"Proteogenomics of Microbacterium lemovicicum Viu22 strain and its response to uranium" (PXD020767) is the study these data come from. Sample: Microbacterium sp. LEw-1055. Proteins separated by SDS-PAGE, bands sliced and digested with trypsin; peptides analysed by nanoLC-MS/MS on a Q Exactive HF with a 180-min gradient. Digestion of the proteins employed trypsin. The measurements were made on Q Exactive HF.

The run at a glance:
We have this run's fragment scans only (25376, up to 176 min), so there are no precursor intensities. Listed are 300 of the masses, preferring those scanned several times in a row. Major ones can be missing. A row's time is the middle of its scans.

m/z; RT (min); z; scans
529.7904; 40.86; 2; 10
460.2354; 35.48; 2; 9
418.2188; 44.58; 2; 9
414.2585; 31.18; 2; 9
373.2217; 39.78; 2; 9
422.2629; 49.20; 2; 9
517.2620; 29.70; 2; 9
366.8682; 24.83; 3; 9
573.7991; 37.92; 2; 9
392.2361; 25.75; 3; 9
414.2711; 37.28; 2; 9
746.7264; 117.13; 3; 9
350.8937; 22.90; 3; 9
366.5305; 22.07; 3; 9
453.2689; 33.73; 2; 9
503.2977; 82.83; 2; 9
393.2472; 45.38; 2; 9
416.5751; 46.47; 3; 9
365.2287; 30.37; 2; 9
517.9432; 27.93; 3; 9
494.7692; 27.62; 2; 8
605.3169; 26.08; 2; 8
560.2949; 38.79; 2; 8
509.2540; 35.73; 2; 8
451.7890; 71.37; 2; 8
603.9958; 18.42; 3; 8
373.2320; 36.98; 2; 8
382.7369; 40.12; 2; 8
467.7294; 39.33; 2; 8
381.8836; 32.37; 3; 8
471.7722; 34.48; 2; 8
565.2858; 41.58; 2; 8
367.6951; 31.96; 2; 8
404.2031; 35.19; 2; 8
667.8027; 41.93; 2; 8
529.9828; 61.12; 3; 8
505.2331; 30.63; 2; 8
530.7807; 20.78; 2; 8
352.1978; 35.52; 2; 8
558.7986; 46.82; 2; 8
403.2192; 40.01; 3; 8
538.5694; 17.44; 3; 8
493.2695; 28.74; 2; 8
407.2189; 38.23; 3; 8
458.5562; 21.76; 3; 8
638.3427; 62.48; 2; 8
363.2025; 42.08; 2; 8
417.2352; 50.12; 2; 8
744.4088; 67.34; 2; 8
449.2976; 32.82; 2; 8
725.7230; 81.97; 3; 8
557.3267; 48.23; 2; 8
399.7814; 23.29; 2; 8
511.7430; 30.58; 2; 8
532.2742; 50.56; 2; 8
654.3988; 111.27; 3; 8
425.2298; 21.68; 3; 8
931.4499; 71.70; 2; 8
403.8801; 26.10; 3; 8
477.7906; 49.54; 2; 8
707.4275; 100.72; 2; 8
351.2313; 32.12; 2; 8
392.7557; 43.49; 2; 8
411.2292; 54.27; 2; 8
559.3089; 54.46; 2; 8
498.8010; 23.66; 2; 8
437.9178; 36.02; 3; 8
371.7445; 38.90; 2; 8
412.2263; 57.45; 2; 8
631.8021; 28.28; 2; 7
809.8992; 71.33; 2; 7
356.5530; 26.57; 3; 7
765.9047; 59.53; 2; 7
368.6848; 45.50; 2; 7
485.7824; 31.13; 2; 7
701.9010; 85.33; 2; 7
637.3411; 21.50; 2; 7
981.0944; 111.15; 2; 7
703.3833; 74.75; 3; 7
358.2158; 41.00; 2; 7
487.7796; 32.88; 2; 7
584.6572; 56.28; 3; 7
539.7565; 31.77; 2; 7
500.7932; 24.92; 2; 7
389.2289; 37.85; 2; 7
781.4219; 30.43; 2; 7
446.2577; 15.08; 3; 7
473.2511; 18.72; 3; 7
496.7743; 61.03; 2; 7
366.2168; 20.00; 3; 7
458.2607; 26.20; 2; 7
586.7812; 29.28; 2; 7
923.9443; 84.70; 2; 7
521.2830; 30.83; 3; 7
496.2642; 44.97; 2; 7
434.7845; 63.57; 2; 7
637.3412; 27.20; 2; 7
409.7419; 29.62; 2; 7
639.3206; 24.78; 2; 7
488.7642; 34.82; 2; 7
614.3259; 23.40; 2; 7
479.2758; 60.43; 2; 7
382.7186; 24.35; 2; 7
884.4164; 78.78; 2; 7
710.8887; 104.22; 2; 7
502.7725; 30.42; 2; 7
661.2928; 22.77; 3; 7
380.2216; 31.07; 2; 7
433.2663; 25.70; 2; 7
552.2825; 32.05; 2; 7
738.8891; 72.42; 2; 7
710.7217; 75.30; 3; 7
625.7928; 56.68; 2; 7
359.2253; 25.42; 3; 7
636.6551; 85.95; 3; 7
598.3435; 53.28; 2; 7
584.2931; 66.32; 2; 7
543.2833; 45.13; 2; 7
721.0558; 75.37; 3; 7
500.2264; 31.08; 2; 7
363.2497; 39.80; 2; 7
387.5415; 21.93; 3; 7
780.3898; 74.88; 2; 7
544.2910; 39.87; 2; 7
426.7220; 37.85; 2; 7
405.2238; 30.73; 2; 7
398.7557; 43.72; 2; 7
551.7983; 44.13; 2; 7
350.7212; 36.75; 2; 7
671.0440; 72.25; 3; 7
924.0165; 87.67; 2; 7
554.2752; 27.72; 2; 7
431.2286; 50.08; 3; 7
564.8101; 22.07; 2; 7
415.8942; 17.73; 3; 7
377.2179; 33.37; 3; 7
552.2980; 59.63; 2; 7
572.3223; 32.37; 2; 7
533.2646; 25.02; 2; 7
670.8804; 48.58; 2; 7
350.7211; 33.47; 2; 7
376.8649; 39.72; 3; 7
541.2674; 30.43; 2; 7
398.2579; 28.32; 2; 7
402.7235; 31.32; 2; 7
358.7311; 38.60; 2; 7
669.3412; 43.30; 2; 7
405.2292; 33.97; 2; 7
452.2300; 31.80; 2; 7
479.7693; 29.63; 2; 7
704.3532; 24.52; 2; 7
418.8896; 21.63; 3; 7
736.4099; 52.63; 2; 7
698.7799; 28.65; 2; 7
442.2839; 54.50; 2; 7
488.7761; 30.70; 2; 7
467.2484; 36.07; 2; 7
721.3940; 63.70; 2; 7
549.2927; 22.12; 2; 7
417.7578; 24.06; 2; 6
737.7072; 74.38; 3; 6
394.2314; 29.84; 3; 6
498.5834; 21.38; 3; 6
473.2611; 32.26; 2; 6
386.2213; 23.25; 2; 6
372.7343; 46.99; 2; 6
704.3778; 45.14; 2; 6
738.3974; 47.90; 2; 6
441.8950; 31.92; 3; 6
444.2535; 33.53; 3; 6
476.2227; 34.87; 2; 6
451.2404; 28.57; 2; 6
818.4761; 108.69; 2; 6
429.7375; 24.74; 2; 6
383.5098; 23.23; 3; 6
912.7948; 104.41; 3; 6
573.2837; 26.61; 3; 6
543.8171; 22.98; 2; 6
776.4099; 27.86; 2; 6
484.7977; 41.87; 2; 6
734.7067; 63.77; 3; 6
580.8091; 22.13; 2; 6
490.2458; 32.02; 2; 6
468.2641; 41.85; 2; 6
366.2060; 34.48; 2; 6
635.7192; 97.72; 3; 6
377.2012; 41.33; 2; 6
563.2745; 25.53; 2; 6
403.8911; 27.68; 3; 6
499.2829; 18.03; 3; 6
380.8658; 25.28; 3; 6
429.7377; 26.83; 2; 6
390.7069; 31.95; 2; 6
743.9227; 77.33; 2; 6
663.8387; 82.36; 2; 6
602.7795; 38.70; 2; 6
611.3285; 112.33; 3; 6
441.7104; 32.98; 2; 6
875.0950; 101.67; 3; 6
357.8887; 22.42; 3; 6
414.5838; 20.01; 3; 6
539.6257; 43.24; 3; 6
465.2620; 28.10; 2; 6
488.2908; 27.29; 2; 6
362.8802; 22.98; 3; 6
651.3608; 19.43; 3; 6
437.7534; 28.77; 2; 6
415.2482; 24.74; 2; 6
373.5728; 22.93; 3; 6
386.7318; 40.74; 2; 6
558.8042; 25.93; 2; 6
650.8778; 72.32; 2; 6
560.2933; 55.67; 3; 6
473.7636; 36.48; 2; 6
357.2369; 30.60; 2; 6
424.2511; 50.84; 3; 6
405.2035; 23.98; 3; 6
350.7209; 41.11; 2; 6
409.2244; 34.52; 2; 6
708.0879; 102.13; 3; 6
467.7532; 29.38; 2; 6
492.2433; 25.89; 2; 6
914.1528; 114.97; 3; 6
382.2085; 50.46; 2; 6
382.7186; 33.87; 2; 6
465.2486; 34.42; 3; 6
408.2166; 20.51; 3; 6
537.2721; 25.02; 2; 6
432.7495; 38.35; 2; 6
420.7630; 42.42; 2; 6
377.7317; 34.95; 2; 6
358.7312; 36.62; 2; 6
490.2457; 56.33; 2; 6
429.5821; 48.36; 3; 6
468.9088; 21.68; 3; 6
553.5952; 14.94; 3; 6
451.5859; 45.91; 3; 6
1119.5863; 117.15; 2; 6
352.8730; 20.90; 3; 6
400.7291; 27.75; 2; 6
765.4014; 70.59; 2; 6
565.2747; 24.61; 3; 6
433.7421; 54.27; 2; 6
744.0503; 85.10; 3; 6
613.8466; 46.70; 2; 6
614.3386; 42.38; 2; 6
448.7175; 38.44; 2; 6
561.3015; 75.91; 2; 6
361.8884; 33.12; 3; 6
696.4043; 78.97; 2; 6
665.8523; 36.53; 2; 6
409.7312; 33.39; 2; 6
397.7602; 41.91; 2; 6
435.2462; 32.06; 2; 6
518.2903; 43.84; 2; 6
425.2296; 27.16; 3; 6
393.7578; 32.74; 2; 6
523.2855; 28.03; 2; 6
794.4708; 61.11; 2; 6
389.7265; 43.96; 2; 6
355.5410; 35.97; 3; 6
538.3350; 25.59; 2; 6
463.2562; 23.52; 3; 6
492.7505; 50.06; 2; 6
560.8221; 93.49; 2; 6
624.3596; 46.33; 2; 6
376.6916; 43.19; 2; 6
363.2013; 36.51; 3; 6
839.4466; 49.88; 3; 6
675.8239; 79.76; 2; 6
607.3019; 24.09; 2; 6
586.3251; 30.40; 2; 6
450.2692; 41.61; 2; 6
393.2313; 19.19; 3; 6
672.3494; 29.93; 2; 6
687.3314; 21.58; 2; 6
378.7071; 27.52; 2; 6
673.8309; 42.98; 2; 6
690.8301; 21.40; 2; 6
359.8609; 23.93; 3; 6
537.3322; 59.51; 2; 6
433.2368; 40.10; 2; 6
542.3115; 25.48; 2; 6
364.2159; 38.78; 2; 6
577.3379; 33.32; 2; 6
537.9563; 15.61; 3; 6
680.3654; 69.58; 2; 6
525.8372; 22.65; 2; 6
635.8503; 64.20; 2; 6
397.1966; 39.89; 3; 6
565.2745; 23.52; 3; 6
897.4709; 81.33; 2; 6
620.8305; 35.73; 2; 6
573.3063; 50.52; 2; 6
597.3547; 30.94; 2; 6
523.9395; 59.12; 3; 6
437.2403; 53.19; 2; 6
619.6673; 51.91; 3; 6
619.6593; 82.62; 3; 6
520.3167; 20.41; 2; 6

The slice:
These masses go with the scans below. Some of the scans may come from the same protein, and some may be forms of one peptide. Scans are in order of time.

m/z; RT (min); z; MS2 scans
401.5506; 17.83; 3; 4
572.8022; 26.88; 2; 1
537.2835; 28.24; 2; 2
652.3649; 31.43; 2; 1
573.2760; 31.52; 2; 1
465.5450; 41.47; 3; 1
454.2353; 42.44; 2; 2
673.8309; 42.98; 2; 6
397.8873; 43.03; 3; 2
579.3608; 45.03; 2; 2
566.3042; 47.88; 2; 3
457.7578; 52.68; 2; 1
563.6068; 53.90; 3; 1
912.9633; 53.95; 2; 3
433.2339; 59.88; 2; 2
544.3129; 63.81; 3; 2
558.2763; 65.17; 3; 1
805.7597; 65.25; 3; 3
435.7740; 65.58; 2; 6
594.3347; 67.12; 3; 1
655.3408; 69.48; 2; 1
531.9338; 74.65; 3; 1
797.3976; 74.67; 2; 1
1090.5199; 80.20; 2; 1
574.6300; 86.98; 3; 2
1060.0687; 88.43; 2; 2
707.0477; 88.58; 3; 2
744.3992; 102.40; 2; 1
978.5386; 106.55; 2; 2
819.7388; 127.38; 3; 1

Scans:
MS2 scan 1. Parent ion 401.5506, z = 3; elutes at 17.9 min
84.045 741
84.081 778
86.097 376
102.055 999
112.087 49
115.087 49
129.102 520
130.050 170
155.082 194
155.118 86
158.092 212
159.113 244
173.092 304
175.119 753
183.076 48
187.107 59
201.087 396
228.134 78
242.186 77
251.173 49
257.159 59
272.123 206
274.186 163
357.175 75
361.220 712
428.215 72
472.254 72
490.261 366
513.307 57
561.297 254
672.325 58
Proposed peptide: LKAEAEAESVR
Probability correct: 0.98
Peak assignments: 84.045 immonium E-18, 84.081 immonium K-17, 86.097 immonium L/I, 102.055 immonium E, 112.087 immonium R-17, 158.092 y(1)-17, 175.119 y(1), 242.186 b(2), 257.159 b(5)^2, 272.123 AEA internal, 274.186 y(2), 361.220 y(3), 472.254 y(4)-18, 490.261 y(4), 513.307 b(5), 561.297 y(5), 672.325 y(6)-18

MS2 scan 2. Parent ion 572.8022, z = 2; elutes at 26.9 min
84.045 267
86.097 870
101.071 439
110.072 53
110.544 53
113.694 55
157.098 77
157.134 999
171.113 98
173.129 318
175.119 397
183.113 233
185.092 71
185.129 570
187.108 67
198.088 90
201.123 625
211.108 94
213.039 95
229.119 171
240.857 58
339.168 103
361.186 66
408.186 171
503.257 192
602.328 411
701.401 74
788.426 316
Proposed peptide: EVQSVVAAGER
Probability correct: 0.99
Peak assignments: 84.045 immonium E-18, 101.071 immonium Q, 175.119 y(1), 201.123 a(2), 211.108 b(2)-18, 229.119 b(2), 339.168 b(3)-18, 361.186 y(3), 503.257 y(5), 602.328 y(6), 701.401 y(7), 788.426 y(8)

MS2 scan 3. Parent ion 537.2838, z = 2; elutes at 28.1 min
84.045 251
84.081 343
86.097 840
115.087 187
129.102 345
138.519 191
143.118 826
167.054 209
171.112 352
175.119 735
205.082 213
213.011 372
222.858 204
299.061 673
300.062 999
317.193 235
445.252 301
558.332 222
Proposed peptide: VATDELQAAR
Probability correct: 0.99
Peak assignments: 84.045 immonium E-18, 86.097 immonium L/I, 143.118 a(2), 171.112 b(2), 175.119 y(1), 317.193 y(3), 445.252 y(4), 558.332 y(5)

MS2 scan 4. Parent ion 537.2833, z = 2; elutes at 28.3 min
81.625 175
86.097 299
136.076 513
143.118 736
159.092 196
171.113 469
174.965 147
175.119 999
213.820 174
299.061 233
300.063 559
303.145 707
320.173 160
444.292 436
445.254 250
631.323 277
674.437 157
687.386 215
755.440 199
The same precursor as scan 3 and at about the same time. Shared peaks include scan 3's b(2), y(1) and y(4).
Proposed peptide: VATDELQAAR
Probability correct: 0.90
Peak assignments: 86.097 immonium L/I, 143.118 a(2), 171.113 b(2), 175.119 y(1), 445.254 y(4), 687.386 y(6)

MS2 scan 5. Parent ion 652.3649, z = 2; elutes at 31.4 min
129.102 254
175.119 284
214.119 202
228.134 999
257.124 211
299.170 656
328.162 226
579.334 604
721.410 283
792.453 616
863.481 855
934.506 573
Proposed peptide: LNAAAAAAAPHGLR
Probability correct: 0.99
Peak assignments: 175.119 y(1), 214.119 AAA internal, 228.134 b(2), 257.124 NAA internal, 299.170 b(3), 328.162 NAAA internal, 579.334 y(5), 721.410 y(7), 792.453 y(8), 863.481 y(9)

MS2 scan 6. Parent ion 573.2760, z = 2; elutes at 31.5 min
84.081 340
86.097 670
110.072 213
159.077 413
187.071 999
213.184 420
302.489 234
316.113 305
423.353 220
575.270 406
Proposed peptide: DAEAAIADGAGGK
Probability correct: 0.90
Peak assignments: 84.081 immonium K-17, 86.097 immonium L/I, 159.077 a(2), 187.071 b(2), 316.113 b(3), 575.270 y(7)

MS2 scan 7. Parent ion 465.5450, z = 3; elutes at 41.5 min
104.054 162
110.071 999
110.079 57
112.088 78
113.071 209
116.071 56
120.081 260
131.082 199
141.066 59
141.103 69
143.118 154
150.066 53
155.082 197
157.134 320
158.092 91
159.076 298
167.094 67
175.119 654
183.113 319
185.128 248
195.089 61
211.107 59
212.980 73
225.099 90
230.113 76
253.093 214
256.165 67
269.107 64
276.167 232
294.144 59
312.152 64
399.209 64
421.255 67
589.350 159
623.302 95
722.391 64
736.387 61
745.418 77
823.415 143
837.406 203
Proposed peptide: TGMMHDTAEFVR
Probability correct: 0.90
Peak assignments: 104.054 immonium M, 110.071 immonium H, 112.088 immonium R-17, 120.081 immonium F, 131.082 a(2), 141.066 b(2)-18, 158.092 y(1)-17, 159.076 b(2), 175.119 y(1), 225.099 HD-28 internal, 253.093 HD internal, 269.107 MH internal, 421.255 y(3), 837.406 y(7)

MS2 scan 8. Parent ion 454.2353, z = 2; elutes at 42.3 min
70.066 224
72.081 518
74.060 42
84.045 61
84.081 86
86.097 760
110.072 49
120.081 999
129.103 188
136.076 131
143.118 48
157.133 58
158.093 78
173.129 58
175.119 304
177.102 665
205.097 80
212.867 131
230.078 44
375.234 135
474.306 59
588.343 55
Proposed peptide: GFDNVSIR
Probability correct: 0.99
Peak assignments: 72.081 immonium V, 86.097 immonium L/I, 120.081 immonium F, 158.093 y(1)-17, 175.119 y(1), 177.102 a(2), 205.097 b(2), 230.078 DN internal, 375.234 y(3), 474.306 y(4), 588.343 y(5)

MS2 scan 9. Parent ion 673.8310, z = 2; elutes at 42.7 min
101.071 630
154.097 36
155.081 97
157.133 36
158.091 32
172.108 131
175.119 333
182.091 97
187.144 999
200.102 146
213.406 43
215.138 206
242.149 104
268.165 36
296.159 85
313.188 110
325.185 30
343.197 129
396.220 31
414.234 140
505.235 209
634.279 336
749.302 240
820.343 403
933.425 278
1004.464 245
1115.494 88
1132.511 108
Proposed peptide: TLQALADEGSADR
Probability correct: 0.99
Peak assignments: 101.071 immonium Q, 158.091 y(1)-17, 172.108 QA-28 internal, 175.119 y(1), 187.144 a(2), 200.102 QA internal, 215.138 b(2), 242.149 LQ internal, 313.188 LQA internal, 325.185 b(3)-18, 343.197 b(3), 396.220 b(4)-18, 414.234 b(4), 505.235 y(5), 634.279 y(6), 749.302 y(7), 820.343 y(8), 933.425 y(9), 1004.464 y(10), 1115.494 y(11)-17, 1132.511 y(11)

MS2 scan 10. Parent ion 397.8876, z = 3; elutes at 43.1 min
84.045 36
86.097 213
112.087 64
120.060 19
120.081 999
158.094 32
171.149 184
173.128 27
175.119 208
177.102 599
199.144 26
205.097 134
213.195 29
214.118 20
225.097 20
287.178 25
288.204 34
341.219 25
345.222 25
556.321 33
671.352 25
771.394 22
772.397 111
Proposed peptide: GFVVTDERLR
Probability correct: 0.90
Peak assignments: 84.045 immonium E-18, 86.097 immonium L/I, 112.087 immonium R-17, 120.081 immonium F, 158.094 y(1)-17, 171.149 VV-28 internal, 175.119 y(1), 177.102 a(2), 199.144 VV internal, 205.097 b(2), 287.178 y(4)^2, 288.204 y(2), 556.321 y(4)-17, 671.352 y(5)-17, 772.397 y(6)-17

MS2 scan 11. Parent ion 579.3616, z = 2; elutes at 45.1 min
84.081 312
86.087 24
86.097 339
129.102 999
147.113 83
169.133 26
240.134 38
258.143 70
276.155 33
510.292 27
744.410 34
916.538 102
Proposed peptide: LKEAITLIEK
Probability correct: 0.90
Peak assignments: 84.081 immonium K-17, 86.097 immonium L/I, 129.102 y(1)-18, 147.113 y(1), 258.143 y(2)-18, 276.155 y(2), 916.538 y(8)

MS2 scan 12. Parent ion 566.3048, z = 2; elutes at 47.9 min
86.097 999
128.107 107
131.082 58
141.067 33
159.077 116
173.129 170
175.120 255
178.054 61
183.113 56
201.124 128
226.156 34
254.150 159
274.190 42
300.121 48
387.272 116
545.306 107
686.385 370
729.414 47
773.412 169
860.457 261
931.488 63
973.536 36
Proposed peptide: GTLSSPSDLVR
Probability correct: 0.99
Peak assignments: 86.097 immonium L/I, 131.082 a(2), 141.067 b(2)-18, 159.077 b(2), 173.129 LS-28 internal, 175.120 y(1), 183.113 LS-18 internal, 201.124 LS internal, 254.150 b(3)-18, 274.190 y(2), 300.121 PSD internal, 387.272 y(3), 686.385 y(6), 773.412 y(7), 860.457 y(8), 973.536 y(9)

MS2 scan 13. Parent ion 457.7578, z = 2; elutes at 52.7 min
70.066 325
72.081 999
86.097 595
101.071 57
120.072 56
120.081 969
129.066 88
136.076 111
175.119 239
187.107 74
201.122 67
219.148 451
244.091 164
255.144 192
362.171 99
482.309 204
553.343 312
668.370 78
Proposed peptide: VFDAPLPR
Probability correct: 0.99
Peak assignments: 70.066 immonium P, 72.081 immonium V, 86.097 immonium L/I, 120.081 immonium F, 175.119 y(1), 219.148 a(2), 255.144 y(2)-17, 362.171 b(3), 482.309 y(4), 553.343 y(5), 668.370 y(6)

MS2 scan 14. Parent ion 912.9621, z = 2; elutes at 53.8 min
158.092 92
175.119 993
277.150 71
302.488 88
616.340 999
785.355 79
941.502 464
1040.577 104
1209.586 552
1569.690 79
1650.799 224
Proposed peptide: IDDNGNRVPIDVAVGDR
Probability correct: 0.70
Next best: IDDNGNRVPLDVAVGDR 0.20
Peak assignments (best match): 158.092 y(1)-17, 175.119 y(1), 616.340 y(6), 785.355 b(7), 941.502 y(9), 1040.577 y(10), 1209.586 b(11), 1650.799 b(16)

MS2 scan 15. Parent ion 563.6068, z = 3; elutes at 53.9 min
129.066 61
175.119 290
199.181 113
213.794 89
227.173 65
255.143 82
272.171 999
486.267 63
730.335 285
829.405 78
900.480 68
Proposed peptide: DETRLDVLASDSDPR
Probability correct: 0.90
Peak assignments: 175.119 y(1), 255.143 y(2)-17, 272.171 y(2), 486.267 TRLD internal, 730.335 b(6), 829.405 b(7)

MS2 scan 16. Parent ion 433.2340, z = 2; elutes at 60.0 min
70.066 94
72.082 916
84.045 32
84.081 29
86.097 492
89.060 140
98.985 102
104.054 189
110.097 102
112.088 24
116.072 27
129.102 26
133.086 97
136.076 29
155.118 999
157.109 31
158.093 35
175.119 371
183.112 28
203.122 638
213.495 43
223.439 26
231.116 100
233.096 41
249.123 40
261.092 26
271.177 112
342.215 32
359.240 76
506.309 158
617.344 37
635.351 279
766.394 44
Proposed peptide: VMEFALR
Probability correct: 0.99
Peak assignments: 72.082 immonium V, 84.045 immonium E-18, 86.097 immonium L/I, 104.054 immonium M, 112.088 immonium R-17, 157.109 y(1)-18, 158.093 y(1)-17, 175.119 y(1), 203.122 a(2), 231.116 b(2), 233.096 ME-28 internal, 261.092 ME internal, 271.177 y(2)-17, 342.215 y(3)-17, 359.240 y(3), 506.309 y(4), 617.344 y(5)-18, 635.351 y(5), 766.394 y(6)

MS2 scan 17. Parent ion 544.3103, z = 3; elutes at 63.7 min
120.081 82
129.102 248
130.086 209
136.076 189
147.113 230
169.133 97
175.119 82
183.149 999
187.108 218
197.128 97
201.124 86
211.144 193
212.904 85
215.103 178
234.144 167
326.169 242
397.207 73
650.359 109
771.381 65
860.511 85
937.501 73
Proposed peptide: VPIDVAVGDRVIYSK
Probability correct: 0.70
Next best: VPLDVAVGDRVLYSK 0.20
Peak assignments (best match): 129.102 y(1)-18, 130.086 y(1)-17, 136.076 immonium Y, 147.113 y(1), 169.133 a(2), 197.128 b(2), 234.144 y(2), 326.169 PID internal, 397.207 y(3), 937.501 y(8)

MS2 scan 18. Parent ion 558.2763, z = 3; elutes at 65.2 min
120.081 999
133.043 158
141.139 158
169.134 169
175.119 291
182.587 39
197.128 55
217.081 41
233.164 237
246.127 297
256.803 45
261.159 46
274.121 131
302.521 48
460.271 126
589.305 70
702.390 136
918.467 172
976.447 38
Proposed peptide: no peptide assigned

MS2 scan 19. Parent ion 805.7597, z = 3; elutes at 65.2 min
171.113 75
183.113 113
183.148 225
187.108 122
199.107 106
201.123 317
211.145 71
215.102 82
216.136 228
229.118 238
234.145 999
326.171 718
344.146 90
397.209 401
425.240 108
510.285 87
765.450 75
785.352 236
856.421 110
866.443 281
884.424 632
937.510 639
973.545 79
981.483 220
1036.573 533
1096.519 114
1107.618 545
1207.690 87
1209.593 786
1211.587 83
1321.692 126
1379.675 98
Proposed peptide: IDDNGNRVPIDVAVGDRVIYSK
Probability correct: 0.75
Next best: IDDNGNRVPLDVAVGDRVLYSK 0.20
Peak assignments (best match): 171.113 VA internal, 183.148 PI-28 internal, 187.108 DV-28 internal, 199.107 y(3)^2, 201.123 a(2), 211.145 PI internal, 215.102 DV internal, 216.136 y(2)-18, 229.118 b(2), 234.145 y(2), 326.171 PID internal, 344.146 b(3), 397.209 y(3), 425.240 VPID internal, 510.285 y(4), 765.450 y(6), 785.352 b(7), 856.421 a(8), 884.424 b(8), 937.510 y(8), 981.483 b(9), 1036.573 y(9), 1107.618 y(10), 1209.593 b(11), 1321.692 y(12), 1379.675 b(13)

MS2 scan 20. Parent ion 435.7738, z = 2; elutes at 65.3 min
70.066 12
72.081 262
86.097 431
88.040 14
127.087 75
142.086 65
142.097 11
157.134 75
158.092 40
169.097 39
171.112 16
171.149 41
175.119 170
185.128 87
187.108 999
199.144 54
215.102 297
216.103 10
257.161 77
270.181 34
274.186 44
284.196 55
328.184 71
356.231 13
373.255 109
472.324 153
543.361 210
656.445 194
Proposed peptide: DVLAVVVR
Probability correct: 0.98
Peak assignments: 72.081 immonium V, 86.097 immonium L/I, 88.040 a(1), 157.134 LA-28 internal, 158.092 y(1)-17, 171.112 AV internal, 171.149 VV-28 internal, 175.119 y(1), 185.128 LA internal, 187.108 a(2), 199.144 VV internal, 215.102 b(2), 257.161 y(2)-17, 270.181 AVV internal, 274.186 y(2), 284.196 VLA internal, 328.184 b(3), 356.231 y(3)-17, 373.255 y(3), 472.324 y(4), 543.361 y(5), 656.445 y(6)

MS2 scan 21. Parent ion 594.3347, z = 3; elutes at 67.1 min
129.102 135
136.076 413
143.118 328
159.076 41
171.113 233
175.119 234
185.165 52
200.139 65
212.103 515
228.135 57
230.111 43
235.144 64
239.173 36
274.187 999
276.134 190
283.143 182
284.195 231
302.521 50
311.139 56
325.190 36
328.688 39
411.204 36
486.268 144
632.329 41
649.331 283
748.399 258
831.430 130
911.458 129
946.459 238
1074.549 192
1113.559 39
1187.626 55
Proposed peptide: GLLVPNIKDAQELNTR
Probability correct: 0.99
Peak assignments: 143.118 a(2), 171.113 b(2), 175.119 y(1), 284.195 b(3), 486.268 y(4)-17, 632.329 y(5), 831.430 y(7), 946.459 y(8), 1074.549 y(9), 1187.626 y(10)
Likely also present: GAFYVYPDVR [z=2] - 274.187 y(2), 276.134 b(3), 649.331 y(5), 748.399 y(6), 911.458 y(7)

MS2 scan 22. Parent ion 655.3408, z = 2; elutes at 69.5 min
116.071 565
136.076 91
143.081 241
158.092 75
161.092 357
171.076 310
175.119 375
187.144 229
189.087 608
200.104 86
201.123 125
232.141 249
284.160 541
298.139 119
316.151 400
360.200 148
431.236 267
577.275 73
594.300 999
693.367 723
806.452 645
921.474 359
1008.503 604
Proposed peptide: STLSDLVYAQGR
Probability correct: 0.99
Peak assignments: 136.076 immonium Y, 158.092 y(1)-17, 161.092 a(2), 171.076 b(2)-18, 175.119 y(1), 189.087 b(2), 200.104 AQ internal, 201.123 LS internal, 232.141 y(2), 284.160 b(3)-18, 298.139 LSD-18 internal, 316.151 LSD internal, 360.200 y(3), 431.236 y(4), 577.275 y(5)-17, 594.300 y(5), 693.367 y(6), 806.452 y(7), 921.474 y(8), 1008.503 y(9)

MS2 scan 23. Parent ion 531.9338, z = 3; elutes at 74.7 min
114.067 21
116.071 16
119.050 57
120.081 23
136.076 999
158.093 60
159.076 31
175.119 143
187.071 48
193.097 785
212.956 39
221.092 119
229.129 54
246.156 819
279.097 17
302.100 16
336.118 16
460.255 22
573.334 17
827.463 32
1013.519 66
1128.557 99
Proposed peptide: GYDADTLREIVDAR
Probability correct: 0.90
Peak assignments: 136.076 immonium Y, 158.093 y(1)-17, 159.076 DA-28 internal, 175.119 y(1), 187.071 DA internal, 193.097 a(2), 221.092 b(2), 229.129 y(2)-17, 246.156 y(2), 279.097 YD internal, 302.100 DAD internal, 336.118 b(3), 460.255 y(4), 573.334 y(5)

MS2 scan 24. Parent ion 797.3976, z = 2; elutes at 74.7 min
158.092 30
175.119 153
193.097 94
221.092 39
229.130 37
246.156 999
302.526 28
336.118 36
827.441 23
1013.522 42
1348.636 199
Same neutral mass as scan 23, at another charge and at about the same time. Shared peaks include that scan's b(2), b(3), y(1) and y(2).
Proposed peptide: GYDADTLREIVDAR
Probability correct: 0.90
Peak assignments: 158.092 y(1)-17, 175.119 y(1), 193.097 a(2), 221.092 b(2), 229.130 y(2)-17, 246.156 y(2), 336.118 b(3), 1348.636 b(12)

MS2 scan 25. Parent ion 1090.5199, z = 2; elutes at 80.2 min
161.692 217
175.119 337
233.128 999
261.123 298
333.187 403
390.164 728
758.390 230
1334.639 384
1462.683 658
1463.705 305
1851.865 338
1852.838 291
Proposed peptide: LSQPYEGASDVQFYYVSAR
Probability correct: 0.90
Peak assignments: 175.119 y(1), 233.128 PY-28 internal, 261.123 PY internal, 333.187 y(3), 390.164 PYE internal, 758.390 y(6), 1334.639 y(11), 1462.683 y(13), 1851.865 y(16)

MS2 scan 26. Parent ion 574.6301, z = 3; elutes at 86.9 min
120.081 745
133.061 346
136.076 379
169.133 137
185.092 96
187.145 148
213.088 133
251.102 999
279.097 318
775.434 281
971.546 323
Proposed peptide: DYFLPDPVTELREK
Probability correct: 0.60
Peak assignments: 120.081 immonium F, 136.076 immonium Y, 185.092 PD-28 internal, 213.088 PD internal, 251.102 a(2), 279.097 b(2), 775.434 y(6), 971.546 y(8)

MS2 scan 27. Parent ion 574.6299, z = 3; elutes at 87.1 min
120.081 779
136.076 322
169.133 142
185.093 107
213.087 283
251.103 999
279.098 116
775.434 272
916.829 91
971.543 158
Proposed peptide: DYFLPDPVTELREK
Probability correct: 0.60
Peak assignments: 120.081 immonium F, 136.076 immonium Y, 185.093 PD-28 internal, 213.087 PD internal, 251.103 a(2), 279.098 b(2), 775.434 y(6), 971.543 y(8)

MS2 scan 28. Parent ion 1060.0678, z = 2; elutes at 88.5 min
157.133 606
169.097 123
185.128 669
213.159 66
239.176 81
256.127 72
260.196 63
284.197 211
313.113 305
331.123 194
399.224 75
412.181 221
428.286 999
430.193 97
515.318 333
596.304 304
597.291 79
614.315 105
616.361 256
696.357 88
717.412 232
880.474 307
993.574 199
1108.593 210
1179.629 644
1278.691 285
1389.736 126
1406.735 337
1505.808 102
Proposed peptide: ALVDNTVQVADIYTTSPALK
Probability correct: 0.99
Peak assignments: 157.133 a(2), 169.097 PA internal, 185.128 b(2), 213.159 LV internal, 256.127 SPA internal, 260.196 y(2), 284.197 b(3), 313.113 DNT-18 internal, 331.123 DNT internal, 399.224 b(4), 428.286 y(4), 430.193 VDNT internal, 515.318 y(5), 596.304 b(6)-18, 597.291 b(6)-17, 614.315 b(6), 616.361 y(6), 696.357 b(7)-17, 717.412 y(7), 880.474 y(8), 1108.593 y(10), 1179.629 y(11), 1278.691 y(12), 1389.736 y(13)-17, 1406.735 y(13), 1505.808 y(14)

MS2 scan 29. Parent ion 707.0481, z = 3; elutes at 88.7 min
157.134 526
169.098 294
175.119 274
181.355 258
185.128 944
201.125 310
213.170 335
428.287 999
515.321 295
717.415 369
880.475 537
The same neutral mass as scan 28, at another charge and at about the same time. The peaks in common include scan 28's b(2), y(4), y(5), y(7) and y(8).
Proposed peptide: ALVDNTVQVADIYTTSPALK
Probability correct: 0.90
Peak assignments: 157.134 a(2), 169.098 PA internal, 185.128 b(2), 201.125 TV internal, 428.287 y(4), 515.321 y(5), 717.415 y(7), 880.475 y(8)

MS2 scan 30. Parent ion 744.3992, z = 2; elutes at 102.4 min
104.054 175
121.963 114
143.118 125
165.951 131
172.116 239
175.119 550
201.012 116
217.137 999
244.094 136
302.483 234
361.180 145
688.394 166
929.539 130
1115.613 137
Proposed peptide: MIQDALQTLLADR
Probability correct: 0.90
Peak assignments: 104.054 immonium M, 175.119 y(1), 217.137 a(2), 244.094 QD internal, 361.180 y(3), 688.394 y(6), 929.539 y(8), 1115.613 y(10)

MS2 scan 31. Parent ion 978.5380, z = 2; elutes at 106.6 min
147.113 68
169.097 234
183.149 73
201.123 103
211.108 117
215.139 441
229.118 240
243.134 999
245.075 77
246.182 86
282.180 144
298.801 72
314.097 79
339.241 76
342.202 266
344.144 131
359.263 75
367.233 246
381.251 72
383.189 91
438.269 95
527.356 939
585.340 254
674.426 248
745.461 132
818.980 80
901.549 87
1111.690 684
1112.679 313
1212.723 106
Proposed peptide: LEVEDSATPLGVAFPAIVK
Probability correct: 0.99
Peak assignments: 147.113 y(1), 169.097 PA internal, 201.123 EV-28 internal, 211.108 EV-18 internal, 215.139 a(2), 229.118 EV internal, 243.134 b(2), 245.075 ED internal, 246.182 y(2), 282.180 PAI internal, 342.202 b(3), 344.144 VED internal, 359.263 y(3), 367.233 PLGV internal, 381.251 PAIV internal, 438.269 PLGVA internal, 527.356 y(5), 585.340 PLGVAF internal, 674.426 y(6), 745.461 y(7), 901.549 y(9), 1111.690 y(11)

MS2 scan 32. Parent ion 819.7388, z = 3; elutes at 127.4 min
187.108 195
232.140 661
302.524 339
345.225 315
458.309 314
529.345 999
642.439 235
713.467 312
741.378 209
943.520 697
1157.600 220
Proposed peptide: GVAGEDLVSDDELDVDDAIALLGR
Probability correct: 0.90
Peak assignments: 187.108 VS internal, 232.140 y(2), 345.225 y(3), 458.309 y(4), 529.345 y(5), 713.467 y(7), 741.378 b(8), 943.520 y(9)

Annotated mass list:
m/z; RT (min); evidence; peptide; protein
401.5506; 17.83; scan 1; LKAEAEAESVR; -
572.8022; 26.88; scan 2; EVQSVVAAGER; -
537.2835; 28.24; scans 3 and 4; VATDELQAAR; -
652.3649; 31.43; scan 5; LNAAAAAAAPHGLR; -
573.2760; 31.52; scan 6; DAEAAIADGAGGK; -
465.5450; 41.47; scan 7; TGMMHDTAEFVR; -
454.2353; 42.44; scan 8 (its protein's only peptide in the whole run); GFDNVSIR; Helix-turn-helix domain containing protein (A0AAJ5V9F3) (rests on one peptide)
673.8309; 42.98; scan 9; TLQALADEGSADR; -
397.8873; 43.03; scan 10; GFVVTDERLR; -
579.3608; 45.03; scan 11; LKEAITLIEK; -
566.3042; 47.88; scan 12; GTLSSPSDLVR; -
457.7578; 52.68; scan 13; VFDAPLPR; -
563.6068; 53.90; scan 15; DETRLDVLASDSDPR; -
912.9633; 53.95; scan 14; IDDNGNRVPIDVAVGDR (I or L uncertain); groE
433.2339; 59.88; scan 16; VMEFALR; -
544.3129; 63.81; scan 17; VPIDVAVGDRVIYSK (I or L uncertain); groE
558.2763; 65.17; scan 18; no label; -
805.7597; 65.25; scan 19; IDDNGNRVPIDVAVGDRVIYSK (I or L uncertain); groE
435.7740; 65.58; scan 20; DVLAVVVR; groE
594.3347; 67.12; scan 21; GLLVPNIKDAQELNTR; -
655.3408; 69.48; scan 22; STLSDLVYAQGR; -
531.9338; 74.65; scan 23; GYDADTLREIVDAR; -
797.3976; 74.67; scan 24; GYDADTLREIVDAR; -
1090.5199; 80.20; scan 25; LSQPYEGASDVQFYYVSAR; -
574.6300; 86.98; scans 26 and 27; DYFLPDPVTELREK (uncertain); -
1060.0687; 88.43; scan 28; ALVDNTVQVADIYTTSPALK; -
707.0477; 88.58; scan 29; ALVDNTVQVADIYTTSPALK; -
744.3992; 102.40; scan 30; MIQDALQTLLADR; -
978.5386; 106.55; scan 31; LEVEDSATPLGVAFPAIVK; -
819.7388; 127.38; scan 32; GVAGEDLVSDDELDVDDAIALLGR; -

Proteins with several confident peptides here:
- Scans 14, 17, 19 and 20: 4 peptides of Co-chaperonin GroES (groE, A0A4Y3QG41, Microbacterium testaceum). These scans cover residues 50-71 and 91-98 of its 98 residues.